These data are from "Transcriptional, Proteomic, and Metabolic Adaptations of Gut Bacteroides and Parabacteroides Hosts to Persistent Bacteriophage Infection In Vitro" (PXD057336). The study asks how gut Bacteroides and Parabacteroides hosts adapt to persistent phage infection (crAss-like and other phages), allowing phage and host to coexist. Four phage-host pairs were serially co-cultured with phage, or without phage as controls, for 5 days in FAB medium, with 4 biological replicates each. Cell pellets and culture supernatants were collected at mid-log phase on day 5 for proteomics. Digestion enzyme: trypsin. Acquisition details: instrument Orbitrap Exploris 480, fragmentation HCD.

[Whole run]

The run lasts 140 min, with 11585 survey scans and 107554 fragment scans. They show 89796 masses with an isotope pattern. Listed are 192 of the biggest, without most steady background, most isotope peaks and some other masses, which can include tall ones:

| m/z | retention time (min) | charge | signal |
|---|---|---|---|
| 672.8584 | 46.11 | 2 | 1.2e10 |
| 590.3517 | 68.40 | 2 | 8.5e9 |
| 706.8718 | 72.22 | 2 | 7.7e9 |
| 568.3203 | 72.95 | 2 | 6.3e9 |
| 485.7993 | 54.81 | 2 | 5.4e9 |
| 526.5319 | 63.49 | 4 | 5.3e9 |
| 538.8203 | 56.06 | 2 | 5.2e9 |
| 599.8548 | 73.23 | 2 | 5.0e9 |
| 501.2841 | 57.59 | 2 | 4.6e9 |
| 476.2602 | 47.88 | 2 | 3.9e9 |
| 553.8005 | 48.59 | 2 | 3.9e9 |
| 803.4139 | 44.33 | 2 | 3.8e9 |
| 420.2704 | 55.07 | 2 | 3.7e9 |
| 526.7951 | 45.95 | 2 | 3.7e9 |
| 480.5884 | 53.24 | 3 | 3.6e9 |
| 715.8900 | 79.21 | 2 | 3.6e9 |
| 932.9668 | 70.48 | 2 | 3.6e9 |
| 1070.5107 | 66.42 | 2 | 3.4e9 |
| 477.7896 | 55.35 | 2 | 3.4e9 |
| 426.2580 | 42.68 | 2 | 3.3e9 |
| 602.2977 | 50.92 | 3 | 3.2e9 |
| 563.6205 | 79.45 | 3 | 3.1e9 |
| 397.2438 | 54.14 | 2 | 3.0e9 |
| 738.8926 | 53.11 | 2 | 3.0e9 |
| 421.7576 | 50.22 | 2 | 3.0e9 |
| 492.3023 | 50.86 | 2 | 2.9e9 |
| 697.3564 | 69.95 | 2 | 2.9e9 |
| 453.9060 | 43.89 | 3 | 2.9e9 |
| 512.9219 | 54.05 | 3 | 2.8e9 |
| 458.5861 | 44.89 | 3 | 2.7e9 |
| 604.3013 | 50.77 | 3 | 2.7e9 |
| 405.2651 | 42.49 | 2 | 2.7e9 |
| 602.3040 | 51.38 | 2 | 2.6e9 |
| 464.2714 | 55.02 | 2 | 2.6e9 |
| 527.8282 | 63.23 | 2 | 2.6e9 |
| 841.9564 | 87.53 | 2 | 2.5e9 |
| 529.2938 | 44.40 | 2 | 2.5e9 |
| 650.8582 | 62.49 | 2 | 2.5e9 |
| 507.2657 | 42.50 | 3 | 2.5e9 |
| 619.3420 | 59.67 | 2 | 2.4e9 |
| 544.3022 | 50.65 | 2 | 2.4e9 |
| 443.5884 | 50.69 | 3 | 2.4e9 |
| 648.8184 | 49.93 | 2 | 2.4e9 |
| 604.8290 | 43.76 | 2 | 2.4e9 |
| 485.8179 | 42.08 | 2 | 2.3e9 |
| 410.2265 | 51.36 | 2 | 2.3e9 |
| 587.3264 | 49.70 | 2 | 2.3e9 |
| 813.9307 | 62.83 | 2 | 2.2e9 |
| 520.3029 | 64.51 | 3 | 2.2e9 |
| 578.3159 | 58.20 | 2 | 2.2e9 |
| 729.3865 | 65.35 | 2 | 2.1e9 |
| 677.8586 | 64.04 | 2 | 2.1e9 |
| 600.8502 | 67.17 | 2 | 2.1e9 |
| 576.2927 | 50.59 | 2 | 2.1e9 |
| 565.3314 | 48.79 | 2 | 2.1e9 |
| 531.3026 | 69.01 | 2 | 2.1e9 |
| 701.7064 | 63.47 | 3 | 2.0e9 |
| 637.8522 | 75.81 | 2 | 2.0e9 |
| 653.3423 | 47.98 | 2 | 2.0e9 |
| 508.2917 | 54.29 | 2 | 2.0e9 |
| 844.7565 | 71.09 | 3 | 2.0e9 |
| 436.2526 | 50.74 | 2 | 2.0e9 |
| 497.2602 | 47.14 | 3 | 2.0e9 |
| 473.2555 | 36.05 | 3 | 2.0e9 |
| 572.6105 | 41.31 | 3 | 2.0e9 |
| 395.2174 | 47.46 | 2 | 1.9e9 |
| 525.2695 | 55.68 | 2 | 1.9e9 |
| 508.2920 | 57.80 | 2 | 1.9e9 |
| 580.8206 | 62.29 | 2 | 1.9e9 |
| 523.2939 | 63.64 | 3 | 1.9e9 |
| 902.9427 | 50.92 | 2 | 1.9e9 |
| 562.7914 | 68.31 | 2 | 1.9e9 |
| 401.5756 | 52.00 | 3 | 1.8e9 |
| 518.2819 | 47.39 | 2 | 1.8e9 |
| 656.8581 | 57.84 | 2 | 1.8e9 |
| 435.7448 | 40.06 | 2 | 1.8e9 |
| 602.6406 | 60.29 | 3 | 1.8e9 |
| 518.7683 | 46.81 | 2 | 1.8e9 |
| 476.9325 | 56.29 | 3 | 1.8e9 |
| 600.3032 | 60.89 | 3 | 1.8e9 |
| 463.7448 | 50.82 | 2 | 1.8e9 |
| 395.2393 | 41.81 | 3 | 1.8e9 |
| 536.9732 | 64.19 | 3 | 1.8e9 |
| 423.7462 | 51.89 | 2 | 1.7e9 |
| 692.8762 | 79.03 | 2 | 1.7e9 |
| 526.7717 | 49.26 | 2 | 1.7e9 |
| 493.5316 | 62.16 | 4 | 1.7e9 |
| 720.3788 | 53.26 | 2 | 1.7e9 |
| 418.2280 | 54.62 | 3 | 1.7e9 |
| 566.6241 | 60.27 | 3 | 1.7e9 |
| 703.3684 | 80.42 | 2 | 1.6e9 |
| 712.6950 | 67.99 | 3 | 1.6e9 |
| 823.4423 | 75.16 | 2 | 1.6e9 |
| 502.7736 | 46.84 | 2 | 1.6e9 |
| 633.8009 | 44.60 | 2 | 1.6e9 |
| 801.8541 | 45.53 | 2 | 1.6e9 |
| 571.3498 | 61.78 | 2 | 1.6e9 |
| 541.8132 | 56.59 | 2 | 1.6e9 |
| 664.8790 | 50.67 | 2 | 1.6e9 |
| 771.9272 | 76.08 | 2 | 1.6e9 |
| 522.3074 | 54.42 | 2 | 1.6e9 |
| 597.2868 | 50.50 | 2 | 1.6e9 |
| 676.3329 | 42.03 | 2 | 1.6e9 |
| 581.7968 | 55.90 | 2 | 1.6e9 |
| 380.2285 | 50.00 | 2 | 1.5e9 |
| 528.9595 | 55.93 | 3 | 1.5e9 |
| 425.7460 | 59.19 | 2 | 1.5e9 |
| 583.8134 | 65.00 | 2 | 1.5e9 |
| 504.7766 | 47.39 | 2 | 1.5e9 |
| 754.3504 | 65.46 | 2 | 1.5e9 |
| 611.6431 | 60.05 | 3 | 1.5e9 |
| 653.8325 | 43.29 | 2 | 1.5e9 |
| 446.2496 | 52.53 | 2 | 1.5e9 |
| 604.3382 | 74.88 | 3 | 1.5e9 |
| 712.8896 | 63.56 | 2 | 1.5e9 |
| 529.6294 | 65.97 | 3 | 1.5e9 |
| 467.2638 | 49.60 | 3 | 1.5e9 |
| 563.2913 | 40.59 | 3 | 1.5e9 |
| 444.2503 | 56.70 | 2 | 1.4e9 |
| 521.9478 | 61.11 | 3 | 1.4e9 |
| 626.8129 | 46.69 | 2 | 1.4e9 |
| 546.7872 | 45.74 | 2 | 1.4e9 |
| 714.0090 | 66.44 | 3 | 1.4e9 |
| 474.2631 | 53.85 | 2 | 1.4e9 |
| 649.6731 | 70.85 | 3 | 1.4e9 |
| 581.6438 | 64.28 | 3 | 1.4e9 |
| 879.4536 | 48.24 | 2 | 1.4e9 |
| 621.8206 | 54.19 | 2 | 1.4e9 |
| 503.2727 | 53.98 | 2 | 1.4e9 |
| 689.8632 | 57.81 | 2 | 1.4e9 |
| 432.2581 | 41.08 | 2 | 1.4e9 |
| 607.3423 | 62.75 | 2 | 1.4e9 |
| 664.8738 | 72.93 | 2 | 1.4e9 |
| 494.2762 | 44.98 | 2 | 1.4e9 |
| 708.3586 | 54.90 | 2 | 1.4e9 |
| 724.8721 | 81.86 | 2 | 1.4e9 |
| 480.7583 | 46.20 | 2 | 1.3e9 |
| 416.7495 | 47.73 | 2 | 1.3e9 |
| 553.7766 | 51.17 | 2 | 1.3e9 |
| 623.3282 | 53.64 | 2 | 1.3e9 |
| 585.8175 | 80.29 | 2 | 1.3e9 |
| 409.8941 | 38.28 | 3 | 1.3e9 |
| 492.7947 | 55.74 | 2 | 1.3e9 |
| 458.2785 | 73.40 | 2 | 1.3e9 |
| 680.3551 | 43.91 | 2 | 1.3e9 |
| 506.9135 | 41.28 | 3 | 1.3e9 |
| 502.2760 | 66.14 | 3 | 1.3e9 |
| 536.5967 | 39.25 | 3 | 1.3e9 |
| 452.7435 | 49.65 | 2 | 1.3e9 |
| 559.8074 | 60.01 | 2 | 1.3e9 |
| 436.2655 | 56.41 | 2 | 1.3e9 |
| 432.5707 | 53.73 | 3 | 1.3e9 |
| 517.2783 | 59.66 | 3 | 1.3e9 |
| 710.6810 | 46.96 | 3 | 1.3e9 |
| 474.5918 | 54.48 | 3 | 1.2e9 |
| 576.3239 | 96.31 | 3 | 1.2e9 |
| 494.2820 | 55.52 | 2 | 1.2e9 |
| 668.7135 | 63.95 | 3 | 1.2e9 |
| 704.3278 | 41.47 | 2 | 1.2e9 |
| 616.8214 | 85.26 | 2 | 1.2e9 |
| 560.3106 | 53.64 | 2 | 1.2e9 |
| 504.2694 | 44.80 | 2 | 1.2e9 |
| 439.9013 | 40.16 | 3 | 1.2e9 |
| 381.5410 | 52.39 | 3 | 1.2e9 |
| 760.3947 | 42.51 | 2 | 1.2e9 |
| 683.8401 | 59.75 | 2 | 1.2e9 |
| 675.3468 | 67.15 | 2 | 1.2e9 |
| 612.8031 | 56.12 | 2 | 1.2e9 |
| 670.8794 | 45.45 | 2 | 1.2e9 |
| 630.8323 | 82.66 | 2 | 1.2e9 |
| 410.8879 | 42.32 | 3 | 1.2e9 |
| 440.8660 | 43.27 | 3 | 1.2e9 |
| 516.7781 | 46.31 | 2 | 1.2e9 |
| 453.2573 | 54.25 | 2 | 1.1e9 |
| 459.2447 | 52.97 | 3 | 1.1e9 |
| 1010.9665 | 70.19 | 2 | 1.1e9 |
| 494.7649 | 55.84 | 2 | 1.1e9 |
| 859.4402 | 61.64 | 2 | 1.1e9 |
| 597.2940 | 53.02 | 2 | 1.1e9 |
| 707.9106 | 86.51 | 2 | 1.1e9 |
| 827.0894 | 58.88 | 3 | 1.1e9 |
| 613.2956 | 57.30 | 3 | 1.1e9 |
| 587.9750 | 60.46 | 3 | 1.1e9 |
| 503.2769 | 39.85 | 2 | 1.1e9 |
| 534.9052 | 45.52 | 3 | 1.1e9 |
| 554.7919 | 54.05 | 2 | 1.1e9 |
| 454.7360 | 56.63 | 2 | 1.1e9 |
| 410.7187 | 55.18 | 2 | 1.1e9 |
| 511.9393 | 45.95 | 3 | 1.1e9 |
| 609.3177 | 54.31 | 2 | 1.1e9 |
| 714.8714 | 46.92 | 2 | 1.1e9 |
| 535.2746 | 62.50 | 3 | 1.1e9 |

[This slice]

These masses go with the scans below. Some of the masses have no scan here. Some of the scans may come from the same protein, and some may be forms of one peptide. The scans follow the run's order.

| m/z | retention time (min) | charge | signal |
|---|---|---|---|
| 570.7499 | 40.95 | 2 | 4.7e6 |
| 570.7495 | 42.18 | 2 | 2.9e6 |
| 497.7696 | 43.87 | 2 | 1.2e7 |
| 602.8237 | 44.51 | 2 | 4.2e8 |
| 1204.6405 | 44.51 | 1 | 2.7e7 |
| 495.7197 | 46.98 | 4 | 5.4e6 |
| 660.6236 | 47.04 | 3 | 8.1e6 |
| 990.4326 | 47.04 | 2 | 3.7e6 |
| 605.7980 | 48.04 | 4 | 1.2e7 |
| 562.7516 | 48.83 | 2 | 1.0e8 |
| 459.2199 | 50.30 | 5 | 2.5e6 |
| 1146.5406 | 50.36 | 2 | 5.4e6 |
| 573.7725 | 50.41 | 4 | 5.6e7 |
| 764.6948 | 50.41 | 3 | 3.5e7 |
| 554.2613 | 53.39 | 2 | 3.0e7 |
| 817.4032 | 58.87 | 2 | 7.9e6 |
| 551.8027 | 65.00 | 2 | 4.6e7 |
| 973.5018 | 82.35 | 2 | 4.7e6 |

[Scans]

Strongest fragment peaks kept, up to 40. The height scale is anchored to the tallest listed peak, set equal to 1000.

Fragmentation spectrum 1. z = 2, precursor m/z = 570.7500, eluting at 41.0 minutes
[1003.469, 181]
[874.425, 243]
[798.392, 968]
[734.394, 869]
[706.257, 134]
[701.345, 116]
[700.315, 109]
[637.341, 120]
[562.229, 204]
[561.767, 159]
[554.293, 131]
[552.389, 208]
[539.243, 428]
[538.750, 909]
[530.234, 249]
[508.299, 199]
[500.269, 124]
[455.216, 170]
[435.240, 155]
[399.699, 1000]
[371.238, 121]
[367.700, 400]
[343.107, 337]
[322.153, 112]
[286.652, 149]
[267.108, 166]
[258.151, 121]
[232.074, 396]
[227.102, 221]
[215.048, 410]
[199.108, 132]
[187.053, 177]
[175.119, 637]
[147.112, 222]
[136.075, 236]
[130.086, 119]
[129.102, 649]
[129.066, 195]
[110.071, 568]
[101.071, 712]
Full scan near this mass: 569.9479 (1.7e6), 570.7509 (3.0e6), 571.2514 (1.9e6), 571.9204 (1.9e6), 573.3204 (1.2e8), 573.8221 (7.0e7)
Best candidate: C[Pyro-carbamidomethyl]AQPEHIM[Oxidation]R
Probability correct: 75%
Next best: another sequence or form (prob. 25%)
From: Cysteine--tRNA ligase (cysS, A0A6N2X1I6, Bacteroides intestinalis), if the peptide is right
Peaks accounted for: 101.071: imm(Q), 110.071: imm(H), 175.119: y1, 187.053: a2, 199.108: internal-PE-CO, 215.048: b2, 227.102: internal-PE, 267.108: internal-EH, 286.652: y4^2, 322.153: y2, 343.107: b3, 367.700: y6-CH4SO^2, 371.238: y3-CH4SO, 399.699: y6^2, 435.240: y3, 455.216: y7-NH3^2, 508.299: y4-CH4SO, 538.750: prec-CH4SO^2, 637.341: y5-CH4SO, 701.345: y5, 706.257: b6, 734.394: y6-CH4SO, 798.392: y6

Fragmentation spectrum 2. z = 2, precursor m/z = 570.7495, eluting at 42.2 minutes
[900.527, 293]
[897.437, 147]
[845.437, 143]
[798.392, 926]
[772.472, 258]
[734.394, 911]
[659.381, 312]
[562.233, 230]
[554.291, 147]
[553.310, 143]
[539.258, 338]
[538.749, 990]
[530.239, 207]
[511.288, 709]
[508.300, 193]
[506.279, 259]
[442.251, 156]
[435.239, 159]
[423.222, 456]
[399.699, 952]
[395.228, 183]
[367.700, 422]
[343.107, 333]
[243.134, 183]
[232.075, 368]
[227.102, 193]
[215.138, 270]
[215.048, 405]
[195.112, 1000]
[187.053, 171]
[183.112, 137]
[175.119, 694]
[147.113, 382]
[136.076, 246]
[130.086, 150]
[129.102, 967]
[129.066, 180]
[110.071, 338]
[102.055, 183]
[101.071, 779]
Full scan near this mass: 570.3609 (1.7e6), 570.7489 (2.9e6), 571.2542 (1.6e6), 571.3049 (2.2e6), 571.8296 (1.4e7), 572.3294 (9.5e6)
Best candidate: C[Pyro-carbamidomethyl]AQPEHIM[Oxidation]R
Probability correct: 40%
Next best: another sequence or form (prob. 60%)
From: Cysteine--tRNA ligase (cysS, A0A6N2X1I6, Bacteroides intestinalis), if the peptide is right
Peaks accounted for: 101.071: imm(Q), 102.055: imm(E), 110.071: imm(H), 175.119: y1, 187.053: a2, 215.048: b2, 343.107: b3, 367.700: y6-CH4SO^2, 399.699: y6^2, 435.239: y3, 508.300: y4-CH4SO, 538.749: prec-CH4SO^2, 562.233: prec-NH3^2, 734.394: y6-CH4SO, 798.392: y6

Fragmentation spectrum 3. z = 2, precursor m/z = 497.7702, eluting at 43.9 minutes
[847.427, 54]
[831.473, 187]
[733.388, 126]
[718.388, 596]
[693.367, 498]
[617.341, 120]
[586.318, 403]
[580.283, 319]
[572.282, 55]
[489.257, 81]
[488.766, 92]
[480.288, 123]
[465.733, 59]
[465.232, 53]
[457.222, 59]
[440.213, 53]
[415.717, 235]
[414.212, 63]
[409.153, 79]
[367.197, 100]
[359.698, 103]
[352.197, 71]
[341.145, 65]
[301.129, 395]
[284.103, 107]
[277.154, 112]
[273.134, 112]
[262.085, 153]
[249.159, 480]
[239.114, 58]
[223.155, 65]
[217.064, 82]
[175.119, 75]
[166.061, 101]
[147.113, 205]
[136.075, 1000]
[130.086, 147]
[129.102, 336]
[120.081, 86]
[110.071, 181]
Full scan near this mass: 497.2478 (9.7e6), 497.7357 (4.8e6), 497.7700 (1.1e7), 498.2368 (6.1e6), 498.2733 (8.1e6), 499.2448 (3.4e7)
Best candidate: YLTHLGYK
Probability correct: 99%
From: Cysteine--tRNA ligase (cysS, A0A6N2X1I6, Bacteroides intestinalis)
Peaks accounted for: 110.071: imm(H), 129.102: y1-H2O, 130.086: y1-NH3, 136.075: imm(Y), 147.113: y1, 239.114: internal-TH, 249.159: a2, 277.154: b2, 352.197: internal-LTH, 359.698: y6^2, 367.197: y3, 415.717: b7-H2O^2, 488.766: prec-H2O^2, 489.257: prec-NH3^2, 617.341: y5, 718.388: y6, 831.473: y7
Apparently also in the isolation window: M[Oxidation]NFPENVK/2 at m/z 497.74, with 262.085: b2, 409.153: b3, 586.318: y5, 733.388: y6, 847.427: y7

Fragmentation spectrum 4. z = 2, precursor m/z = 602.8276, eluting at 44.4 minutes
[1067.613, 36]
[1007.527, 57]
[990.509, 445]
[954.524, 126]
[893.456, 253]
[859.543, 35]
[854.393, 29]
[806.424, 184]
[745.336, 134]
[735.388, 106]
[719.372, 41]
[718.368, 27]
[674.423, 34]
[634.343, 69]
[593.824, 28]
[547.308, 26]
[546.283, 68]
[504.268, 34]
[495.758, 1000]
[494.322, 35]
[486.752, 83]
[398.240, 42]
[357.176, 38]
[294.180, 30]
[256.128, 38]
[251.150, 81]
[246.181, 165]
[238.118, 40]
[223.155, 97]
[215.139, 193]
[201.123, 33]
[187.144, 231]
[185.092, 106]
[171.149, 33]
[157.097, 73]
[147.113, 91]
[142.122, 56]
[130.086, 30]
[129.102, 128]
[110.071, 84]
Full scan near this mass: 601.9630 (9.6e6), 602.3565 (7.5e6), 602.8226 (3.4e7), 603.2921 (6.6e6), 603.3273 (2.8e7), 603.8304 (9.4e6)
Best candidate: ITPSATSSVDVK
Probability correct: 90%
From: Cysteine--tRNA ligase (cysS, A0A6N2X1I6, Bacteroides intestinalis) (or a close relative)
Peaks accounted for: 129.102: y1-H2O, 130.086: y1-NH3, 147.113: y1, 157.097: internal-PS-CO, 185.092: internal-PS, 187.144: a2, 215.139: b2, 238.118: internal-PSA-H2O, 246.181: y2, 256.128: internal-PSA, 294.180: b3-H2O, 357.176: internal-TPSA, 486.752: y10-H2O^2, 495.758: y10^2, 546.283: y11^2, 547.308: y5, 593.824: prec-H2O^2, 634.343: y6, 718.368: y7-NH3, 735.388: y7, 806.424: y8, 893.456: y9, 990.509: y10

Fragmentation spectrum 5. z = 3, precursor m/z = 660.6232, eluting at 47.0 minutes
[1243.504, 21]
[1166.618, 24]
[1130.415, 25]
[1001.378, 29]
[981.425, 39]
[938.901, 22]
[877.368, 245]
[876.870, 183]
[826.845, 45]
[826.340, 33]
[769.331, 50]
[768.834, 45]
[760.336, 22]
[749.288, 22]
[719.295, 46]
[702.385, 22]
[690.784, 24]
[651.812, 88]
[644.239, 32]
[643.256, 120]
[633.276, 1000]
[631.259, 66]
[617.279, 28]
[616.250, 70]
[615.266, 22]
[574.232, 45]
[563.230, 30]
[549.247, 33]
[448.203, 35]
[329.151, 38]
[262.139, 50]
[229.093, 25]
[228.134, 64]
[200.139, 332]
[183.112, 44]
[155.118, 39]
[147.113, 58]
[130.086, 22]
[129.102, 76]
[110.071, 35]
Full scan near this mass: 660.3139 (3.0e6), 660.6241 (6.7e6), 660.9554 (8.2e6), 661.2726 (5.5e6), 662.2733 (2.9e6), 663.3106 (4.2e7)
Best candidate: NITDVGHLEHDADDGEDK
Probability correct: 99%
From: Cysteine--tRNA ligase (cysS, A0A6N2X1I6, Bacteroides intestinalis)
Peaks accounted for: 110.071: imm(H), 129.102: y1-H2O, 130.086: y1-NH3, 147.113: y1, 200.139: a2, 228.134: b2, 262.139: y2, 448.203: y4, 563.230: y5, 651.812: b12^2, 690.784: y12^2, 719.295: y13^2, 749.288: y7, 768.834: y14^2, 769.331: y14^2 iso1, 826.340: y15^2, 826.845: y15^2 iso1, 876.870: y16^2, 877.368: y16^2 iso1, 1001.378: y9, 1130.415: y10, 1243.504: y11

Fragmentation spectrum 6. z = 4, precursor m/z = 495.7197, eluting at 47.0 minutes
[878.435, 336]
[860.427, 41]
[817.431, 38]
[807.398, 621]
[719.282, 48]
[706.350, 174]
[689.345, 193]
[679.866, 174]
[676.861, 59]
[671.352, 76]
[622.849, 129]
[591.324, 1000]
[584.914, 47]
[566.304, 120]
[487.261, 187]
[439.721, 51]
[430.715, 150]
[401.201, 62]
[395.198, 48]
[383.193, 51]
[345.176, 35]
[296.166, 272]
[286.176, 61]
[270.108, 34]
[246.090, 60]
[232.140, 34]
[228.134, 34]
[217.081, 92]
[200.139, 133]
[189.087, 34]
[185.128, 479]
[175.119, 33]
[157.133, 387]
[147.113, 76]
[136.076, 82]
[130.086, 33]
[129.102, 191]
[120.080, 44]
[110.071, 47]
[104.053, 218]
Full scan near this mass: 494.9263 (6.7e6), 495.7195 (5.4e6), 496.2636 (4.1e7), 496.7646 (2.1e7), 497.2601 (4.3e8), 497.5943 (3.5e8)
Best candidate: NITDVGHLEHDADDGEDK
Probability correct: 60%
Next best: another sequence or form (prob. 40%)
From: Cysteine--tRNA ligase (cysS, A0A6N2X1I6, Bacteroides intestinalis), if the peptide is right
Peaks accounted for: 110.071: imm(H), 129.102: y1-H2O, 130.086: y1-NH3, 147.113: y1, 200.139: a2, 228.134: b2, 584.914: y16^3
Apparently also in the isolation window: IATDPYVGR/2 at m/z 496.26, with 175.119: y1, 185.128: b2, 232.140: y2, 286.176: b3, 401.201: b4, 591.324: y5, 706.350: y6, 807.398: y7, 878.435: y8

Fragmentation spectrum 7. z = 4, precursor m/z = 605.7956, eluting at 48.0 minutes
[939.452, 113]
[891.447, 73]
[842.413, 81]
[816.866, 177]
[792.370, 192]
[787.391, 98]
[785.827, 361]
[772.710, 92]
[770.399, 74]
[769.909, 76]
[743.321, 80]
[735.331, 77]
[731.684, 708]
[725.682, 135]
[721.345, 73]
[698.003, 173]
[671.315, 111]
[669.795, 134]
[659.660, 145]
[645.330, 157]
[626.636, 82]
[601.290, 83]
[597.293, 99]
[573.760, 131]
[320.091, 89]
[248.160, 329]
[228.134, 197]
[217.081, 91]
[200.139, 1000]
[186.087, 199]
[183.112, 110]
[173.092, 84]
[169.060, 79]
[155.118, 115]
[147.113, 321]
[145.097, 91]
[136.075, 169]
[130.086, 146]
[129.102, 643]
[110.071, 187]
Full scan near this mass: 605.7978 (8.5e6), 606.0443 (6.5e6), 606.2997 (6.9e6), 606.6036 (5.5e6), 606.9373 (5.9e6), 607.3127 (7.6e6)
Against scan 5, this peptide measures about 440.31 Da heavier. The peaks in common include that scan's b2 and y1. Shifted by that mass, divided by the ion's charge: that scan's y13^2 to 939.452 (y17^2 here).
Best candidate: NITDVGHLEHDADDGEDKIAKK
Probability correct: 90%
From: Cysteine--tRNA ligase (cysS, A0A6N2X1I6, Bacteroides intestinalis)
Peaks accounted for: 110.071: imm(H), 129.102: y1-H2O, 130.086: y1-NH3, 147.113: y1, 200.139: a2, 217.081: internal-TD, 228.134: b2, 601.290: prec-H2O^4, 626.636: y17^3, 659.660: y18^3, 698.003: y19^3, 721.345: y13^2, 731.684: y20^3, 842.413: y15^2, 939.452: y17^2

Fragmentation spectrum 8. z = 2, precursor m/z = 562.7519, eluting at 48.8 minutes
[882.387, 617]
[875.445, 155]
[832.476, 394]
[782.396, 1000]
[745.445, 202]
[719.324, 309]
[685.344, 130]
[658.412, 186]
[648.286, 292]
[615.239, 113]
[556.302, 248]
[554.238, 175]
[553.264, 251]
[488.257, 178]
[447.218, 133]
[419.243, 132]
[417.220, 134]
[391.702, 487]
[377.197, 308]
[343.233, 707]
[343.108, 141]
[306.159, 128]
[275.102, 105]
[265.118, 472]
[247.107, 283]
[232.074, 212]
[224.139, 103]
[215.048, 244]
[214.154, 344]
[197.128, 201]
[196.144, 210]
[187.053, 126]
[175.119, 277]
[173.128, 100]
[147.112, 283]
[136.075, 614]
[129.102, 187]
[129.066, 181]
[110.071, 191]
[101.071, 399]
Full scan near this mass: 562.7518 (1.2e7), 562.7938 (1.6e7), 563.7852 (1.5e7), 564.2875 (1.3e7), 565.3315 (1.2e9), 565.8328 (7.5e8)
Best candidate: C[Pyro-carbamidomethyl]AQPEHIMR
Probability correct: 75%
Next best: another sequence or form (prob. 25%)
From: Cysteine--tRNA ligase (cysS, A0A6N2X1I6, Bacteroides intestinalis), if the peptide is right
Peaks accounted for: 101.071: imm(Q), 110.071: imm(H), 175.119: y1, 187.053: a2, 215.048: b2, 306.159: y2, 343.108: b3, 391.702: y6^2, 419.243: y3, 447.218: y7-NH3^2, 554.238: prec-NH3^2, 556.302: y4, 685.344: y5, 782.396: y6

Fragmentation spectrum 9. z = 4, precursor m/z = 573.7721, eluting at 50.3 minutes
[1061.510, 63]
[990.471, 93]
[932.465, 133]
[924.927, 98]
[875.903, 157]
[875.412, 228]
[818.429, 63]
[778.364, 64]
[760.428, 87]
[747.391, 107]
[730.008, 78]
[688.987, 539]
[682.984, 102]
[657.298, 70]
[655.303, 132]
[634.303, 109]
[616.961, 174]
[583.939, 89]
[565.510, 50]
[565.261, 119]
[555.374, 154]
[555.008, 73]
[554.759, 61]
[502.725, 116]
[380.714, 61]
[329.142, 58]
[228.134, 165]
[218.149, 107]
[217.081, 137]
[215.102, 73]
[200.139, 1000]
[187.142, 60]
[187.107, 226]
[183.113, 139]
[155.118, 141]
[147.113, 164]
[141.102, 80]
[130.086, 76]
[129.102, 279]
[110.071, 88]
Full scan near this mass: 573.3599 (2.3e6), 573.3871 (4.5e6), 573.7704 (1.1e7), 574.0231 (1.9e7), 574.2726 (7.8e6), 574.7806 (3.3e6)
Relative to scan 7, this peptide measures about 128.09 Da lighter. The peaks in common include that scan's b2 and y1. Shifted by that mass, divided by the ion's charge: that scan's y13^2 to 657.298 (y12^2 here), y15^2 to 778.364 (y14^2 here), y17^2 to 875.412 (y16^2 here), y17^3 to 583.939 (y16^3 here), y18^3 to 616.961 (y17^3 here).
Best candidate: NITDVGHLEHDADDGEDKIAK
Probability correct: 99%
From: Cysteine--tRNA ligase (cysS, A0A6N2X1I6, Bacteroides intestinalis)
Peaks accounted for: 110.071: imm(H), 129.102: y1-H2O, 130.086: y1-NH3, 147.113: y1, 187.107: internal-DV-CO, 200.139: a2, 215.102: internal-DV, 217.081: internal-TD, 218.149: y2, 228.134: b2, 380.714: y7^2, 583.939: y16^3, 616.961: y17^3, 655.303: y18^3, 657.298: y12^2, 688.987: y19^3, 778.364: y14^2, 875.412: y16^2, 990.471: y9, 1061.510: y10

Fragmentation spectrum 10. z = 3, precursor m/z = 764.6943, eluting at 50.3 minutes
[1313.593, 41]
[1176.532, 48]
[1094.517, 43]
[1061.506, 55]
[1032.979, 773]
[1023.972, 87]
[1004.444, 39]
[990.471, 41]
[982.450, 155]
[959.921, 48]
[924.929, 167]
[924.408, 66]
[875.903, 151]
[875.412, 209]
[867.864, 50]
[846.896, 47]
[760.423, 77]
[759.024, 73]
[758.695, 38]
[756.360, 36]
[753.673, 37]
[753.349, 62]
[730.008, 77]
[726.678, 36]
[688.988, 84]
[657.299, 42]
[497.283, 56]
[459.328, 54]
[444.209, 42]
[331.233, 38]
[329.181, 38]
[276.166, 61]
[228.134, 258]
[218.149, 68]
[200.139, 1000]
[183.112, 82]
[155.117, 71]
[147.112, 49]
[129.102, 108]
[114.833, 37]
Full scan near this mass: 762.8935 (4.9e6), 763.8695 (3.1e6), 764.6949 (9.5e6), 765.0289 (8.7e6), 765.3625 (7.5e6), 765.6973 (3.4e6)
The same neutral mass as scan 9, at another charge and at about the same time. Shared peaks include scan 9's b2, y1, y2, y9, y10, y12^2 and y19^3.
Best candidate: NITDVGHLEHDADDGEDKIAK
Probability correct: 99%
From: Cysteine--tRNA ligase (cysS, A0A6N2X1I6, Bacteroides intestinalis)
Peaks accounted for: 129.102: y1-H2O, 147.112: y1, 200.139: a2, 218.149: y2, 228.134: b2, 329.181: b3, 331.233: y3, 444.209: b4, 459.328: y4, 657.299: y12^2, 688.988: y19^3, 726.678: y20^3, 758.695: prec-H2O^3, 759.024: prec-NH3^3, 760.423: y7, 846.896: y15^2, 924.929: y17^2, 982.450: y18^2, 990.471: y9, 1023.972: y19-H2O^2, 1032.979: y19^2, 1061.506: y10, 1176.532: y11, 1313.593: y12

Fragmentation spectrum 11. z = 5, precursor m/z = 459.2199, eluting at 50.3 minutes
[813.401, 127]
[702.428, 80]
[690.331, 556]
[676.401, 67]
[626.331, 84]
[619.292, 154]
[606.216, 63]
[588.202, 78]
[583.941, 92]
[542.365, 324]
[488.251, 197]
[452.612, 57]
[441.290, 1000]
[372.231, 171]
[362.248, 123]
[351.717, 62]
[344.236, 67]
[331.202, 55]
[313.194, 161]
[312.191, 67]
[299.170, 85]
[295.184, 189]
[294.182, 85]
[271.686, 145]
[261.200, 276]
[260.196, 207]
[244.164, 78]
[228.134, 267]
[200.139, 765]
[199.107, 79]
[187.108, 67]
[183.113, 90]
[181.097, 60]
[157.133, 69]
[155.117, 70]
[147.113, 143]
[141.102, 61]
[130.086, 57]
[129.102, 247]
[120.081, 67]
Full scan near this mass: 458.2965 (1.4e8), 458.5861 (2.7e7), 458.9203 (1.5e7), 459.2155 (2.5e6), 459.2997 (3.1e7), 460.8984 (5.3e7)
The same neutral mass as scan 9, at another charge and at about the same time. Shared peaks include scan 9's b2, y1 and y16^3.
Best candidate: NITDVGHLEHDADDGEDKIAK
Probability correct: 60%
Next best: another sequence or form (prob. 40%)
From: Cysteine--tRNA ligase (cysS, A0A6N2X1I6, Bacteroides intestinalis), if the peptide is right
Peaks accounted for: 129.102: y1-H2O, 130.086: y1-NH3, 147.113: y1, 200.139: a2, 228.134: b2, 583.941: y16^3
Apparently also in the isolation window: NLAMPM[Oxidation]PK/2 at m/z 459.23, with 244.164: y2, 299.170: b3, 488.251: y4, 619.292: y5, 690.331: y6

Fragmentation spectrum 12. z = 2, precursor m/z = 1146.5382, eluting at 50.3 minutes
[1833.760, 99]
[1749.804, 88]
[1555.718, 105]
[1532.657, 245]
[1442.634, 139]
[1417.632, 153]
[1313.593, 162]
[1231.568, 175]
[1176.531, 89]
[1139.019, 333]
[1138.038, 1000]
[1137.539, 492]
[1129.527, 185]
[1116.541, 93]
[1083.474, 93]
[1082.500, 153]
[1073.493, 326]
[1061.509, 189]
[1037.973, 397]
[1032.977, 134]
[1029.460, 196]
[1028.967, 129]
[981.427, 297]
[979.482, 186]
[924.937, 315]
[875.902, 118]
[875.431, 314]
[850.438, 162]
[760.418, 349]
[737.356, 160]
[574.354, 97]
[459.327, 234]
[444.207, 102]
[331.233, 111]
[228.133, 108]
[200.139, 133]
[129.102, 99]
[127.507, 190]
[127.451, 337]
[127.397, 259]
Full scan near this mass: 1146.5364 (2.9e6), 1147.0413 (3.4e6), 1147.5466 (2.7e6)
Same neutral mass as scan 10, at another charge and at about the same time. Recurring here: scan 10's y3, y4, y7, y10, y11, y12, y17^2 and y19^2.
Best candidate: NITDVGHLEHDADDGEDKIAK
Probability correct: 99%
From: Cysteine--tRNA ligase (cysS, A0A6N2X1I6, Bacteroides intestinalis)
Peaks accounted for: 129.102: y1-H2O, 200.139: a2, 228.133: b2, 331.233: y3, 444.207: b4, 459.327: y4, 574.354: y5, 737.356: b7, 760.418: y7, 850.438: b8, 924.937: y17^2, 979.482: b9, 981.427: b18^2, 1028.967: b19-H2O^2, 1029.460: b19-NH3^2, 1032.977: y19^2, 1037.973: b19^2, 1061.509: y10, 1073.493: b20^2, 1116.541: b10, 1137.539: prec-H2O^2, 1138.038: prec-H2O^2 iso1, 1176.531: y11, 1231.568: b11, 1313.593: y12, 1417.632: b13, 1442.634: y13, 1532.657: b14, 1555.718: y14, 1749.804: y16, 1833.760: b17

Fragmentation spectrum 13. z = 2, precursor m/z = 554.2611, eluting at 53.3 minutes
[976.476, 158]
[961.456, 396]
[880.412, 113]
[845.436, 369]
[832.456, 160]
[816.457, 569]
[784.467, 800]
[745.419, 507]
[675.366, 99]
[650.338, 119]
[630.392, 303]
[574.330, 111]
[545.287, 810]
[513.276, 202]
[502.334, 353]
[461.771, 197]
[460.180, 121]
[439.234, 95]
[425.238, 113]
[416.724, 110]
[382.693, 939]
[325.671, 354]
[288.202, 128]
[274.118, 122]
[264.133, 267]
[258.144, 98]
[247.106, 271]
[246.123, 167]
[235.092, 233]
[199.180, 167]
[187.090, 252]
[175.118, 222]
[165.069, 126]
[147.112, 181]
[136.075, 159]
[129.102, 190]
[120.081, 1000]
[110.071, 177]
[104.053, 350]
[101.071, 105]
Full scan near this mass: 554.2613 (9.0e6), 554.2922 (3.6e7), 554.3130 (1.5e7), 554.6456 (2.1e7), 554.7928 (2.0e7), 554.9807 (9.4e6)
Best candidate: MMDAVNGLEK
Probability correct: 90%
From: Cysteine--tRNA ligase (cysS, A0A6N2X1I6, Bacteroides intestinalis)
Peaks accounted for: 104.053: imm(M), 129.102: y1-H2O, 147.112: y1, 235.092: a2, 258.144: y2-H2O, 845.436: y8, 976.476: y9
Apparently also in the isolation window: RGAIDHNIPLITNAR/3 at m/z 554.31, with 175.118: y1, 513.276: b5, 574.330: y5, 650.338: b6, 784.467: y7

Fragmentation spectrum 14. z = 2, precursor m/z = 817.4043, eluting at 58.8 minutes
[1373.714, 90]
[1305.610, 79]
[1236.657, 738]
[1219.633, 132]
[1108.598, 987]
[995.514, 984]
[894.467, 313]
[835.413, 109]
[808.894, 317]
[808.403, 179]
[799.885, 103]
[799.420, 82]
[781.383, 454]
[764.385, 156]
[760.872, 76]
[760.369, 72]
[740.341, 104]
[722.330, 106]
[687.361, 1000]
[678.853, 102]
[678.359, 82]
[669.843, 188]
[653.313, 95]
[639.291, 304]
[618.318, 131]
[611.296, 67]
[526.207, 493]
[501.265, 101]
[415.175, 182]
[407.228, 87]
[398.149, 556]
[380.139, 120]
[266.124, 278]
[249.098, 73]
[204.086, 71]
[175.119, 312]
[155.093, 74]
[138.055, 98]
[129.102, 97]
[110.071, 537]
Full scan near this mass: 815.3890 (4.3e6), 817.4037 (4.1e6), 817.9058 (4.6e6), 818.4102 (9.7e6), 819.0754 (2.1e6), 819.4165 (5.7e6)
Best candidate: MEHQLTIYNTLDR
Probability correct: 99%
From: Cysteine--tRNA ligase (cysS, A0A6N2X1I6, Bacteroides intestinalis)
Peaks accounted for: 110.071: imm(H), 175.119: y1, 266.124: internal-HQ, 380.139: b3-H2O, 398.149: b3, 526.207: b4, 611.296: a5, 618.318: y5, 639.291: b5, 678.359: y11-H2O^2, 678.853: y11-NH3^2, 687.361: y11^2, 722.330: b6-H2O, 740.341: b6, 781.383: y6, 808.403: prec-H2O^2, 808.894: prec-NH3^2, 835.413: b7-H2O, 894.467: y7, 995.514: y8, 1108.598: y9, 1219.633: y10-NH3, 1236.657: y10, 1373.714: y11

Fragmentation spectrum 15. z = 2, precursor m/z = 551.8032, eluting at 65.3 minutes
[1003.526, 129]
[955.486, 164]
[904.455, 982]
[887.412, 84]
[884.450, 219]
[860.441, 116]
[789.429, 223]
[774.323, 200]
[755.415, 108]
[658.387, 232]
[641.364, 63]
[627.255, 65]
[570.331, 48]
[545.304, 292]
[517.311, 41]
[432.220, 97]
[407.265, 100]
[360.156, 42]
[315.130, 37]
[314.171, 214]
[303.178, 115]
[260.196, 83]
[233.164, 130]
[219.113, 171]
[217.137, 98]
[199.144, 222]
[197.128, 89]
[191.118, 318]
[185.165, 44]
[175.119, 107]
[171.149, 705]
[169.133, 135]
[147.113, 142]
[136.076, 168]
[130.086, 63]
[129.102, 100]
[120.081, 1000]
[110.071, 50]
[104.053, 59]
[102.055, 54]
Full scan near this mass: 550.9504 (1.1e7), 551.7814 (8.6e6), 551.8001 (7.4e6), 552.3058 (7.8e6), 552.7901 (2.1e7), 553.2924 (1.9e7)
Best candidate: VVDMLLEQR
Probability correct: 90%
From: Cysteine--tRNA ligase (cysS, A0A6N2X1I6, Bacteroides intestinalis)
Peaks accounted for: 102.055: imm(E), 104.053: imm(M), 171.149: a2, 175.119: y1, 199.144: b2, 303.178: y2, 314.171: b3, 360.156: internal-DML, 432.220: y3, 545.304: y4, 641.364: y5-NH3, 658.387: y5, 789.429: y6, 904.455: y7, 1003.526: y8
Apparently also in the isolation window: FAENAYFIK/2 at m/z 551.78, with 147.113: y1, 219.113: b2, 260.196: y2, 407.265: y3, 570.331: y4, 884.450: y7, 955.486: y8

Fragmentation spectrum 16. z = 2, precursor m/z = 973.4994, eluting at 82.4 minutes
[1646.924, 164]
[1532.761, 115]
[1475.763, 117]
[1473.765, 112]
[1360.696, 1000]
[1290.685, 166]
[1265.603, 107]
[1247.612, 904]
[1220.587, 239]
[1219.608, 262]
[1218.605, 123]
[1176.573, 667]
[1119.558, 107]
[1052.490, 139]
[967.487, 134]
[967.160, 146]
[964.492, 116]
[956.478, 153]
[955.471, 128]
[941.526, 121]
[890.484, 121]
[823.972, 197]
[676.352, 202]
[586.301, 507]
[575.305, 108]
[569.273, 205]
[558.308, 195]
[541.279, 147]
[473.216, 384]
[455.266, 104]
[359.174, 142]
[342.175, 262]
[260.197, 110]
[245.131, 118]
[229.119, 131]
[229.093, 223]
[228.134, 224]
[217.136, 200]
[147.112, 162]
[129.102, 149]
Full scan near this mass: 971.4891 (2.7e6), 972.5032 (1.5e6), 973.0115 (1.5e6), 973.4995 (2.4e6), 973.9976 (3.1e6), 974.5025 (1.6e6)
Best candidate: MINNIIAGNDTITAEDLK
Probability correct: 99%
From: Cysteine--tRNA ligase (cysS, A0A6N2X1I6, Bacteroides intestinalis)
Peaks accounted for: 129.102: y1-H2O, 147.112: y1, 217.136: a2, 228.134: internal-IN, 229.093: internal-NN, 229.119: internal-DL, 245.131: b2, 260.197: y2, 342.175: internal-INN, 359.174: b3, 473.216: b4, 558.308: a5, 569.273: b5-NH3, 575.305: y5, 586.301: b5, 676.352: y6, 890.484: y8, 964.492: prec-H2O^2, 1119.558: y10, 1176.573: y11, 1247.612: y12, 1360.696: y13, 1473.765: y14

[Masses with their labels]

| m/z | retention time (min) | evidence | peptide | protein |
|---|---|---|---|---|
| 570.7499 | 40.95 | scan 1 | C[Pyro-carbamidomethyl]AQPEHIM[Oxidation]R (uncertain) | cysS, if the peptide is right |
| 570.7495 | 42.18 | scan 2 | C[Pyro-carbamidomethyl]AQPEHIM[Oxidation]R (only a guess) | cysS, if the peptide is right |
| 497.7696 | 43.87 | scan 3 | YLTHLGYK | cysS |
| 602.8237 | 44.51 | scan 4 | ITPSATSSVDVK | cysS (or a close relative) |
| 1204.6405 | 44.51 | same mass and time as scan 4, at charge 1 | ITPSATSSVDVK | cysS (or a close relative) |
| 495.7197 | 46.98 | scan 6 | NITDVGHLEHDADDGEDK (uncertain) | cysS, if the peptide is right |
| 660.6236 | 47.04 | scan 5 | NITDVGHLEHDADDGEDK | cysS |
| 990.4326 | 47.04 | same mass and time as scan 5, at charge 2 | NITDVGHLEHDADDGEDK | cysS |
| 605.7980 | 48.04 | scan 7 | NITDVGHLEHDADDGEDKIAKK | cysS |
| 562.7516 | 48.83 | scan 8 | C[Pyro-carbamidomethyl]AQPEHIMR (uncertain) | cysS, if the peptide is right |
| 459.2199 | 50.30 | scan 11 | NITDVGHLEHDADDGEDKIAK (uncertain) | cysS, if the peptide is right |
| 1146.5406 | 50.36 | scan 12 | NITDVGHLEHDADDGEDKIAK | cysS |
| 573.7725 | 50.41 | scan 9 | NITDVGHLEHDADDGEDKIAK | cysS |
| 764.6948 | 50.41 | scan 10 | NITDVGHLEHDADDGEDKIAK | cysS |
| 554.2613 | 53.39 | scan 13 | MMDAVNGLEK | cysS |
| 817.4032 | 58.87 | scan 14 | MEHQLTIYNTLDR | cysS |
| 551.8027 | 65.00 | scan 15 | VVDMLLEQR | cysS |
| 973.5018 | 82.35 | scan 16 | MINNIIAGNDTITAEDLK | cysS |

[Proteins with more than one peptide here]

- Scans 3, 4, 5, 7, 9, 10, 12, 13, 14, 15 and 16: 9 peptides of Cysteine--tRNA ligase (cysS, A0A6N2X1I6, Bacteroides intestinalis). These scans cover residues 1-13, 56-63, 69-90, 344-365, 394-411 and 444-452 of its 491 residues. 1 of the peptides could also come from a close relative. Scans 1, 2, 6, 8 and 11 may belong here too.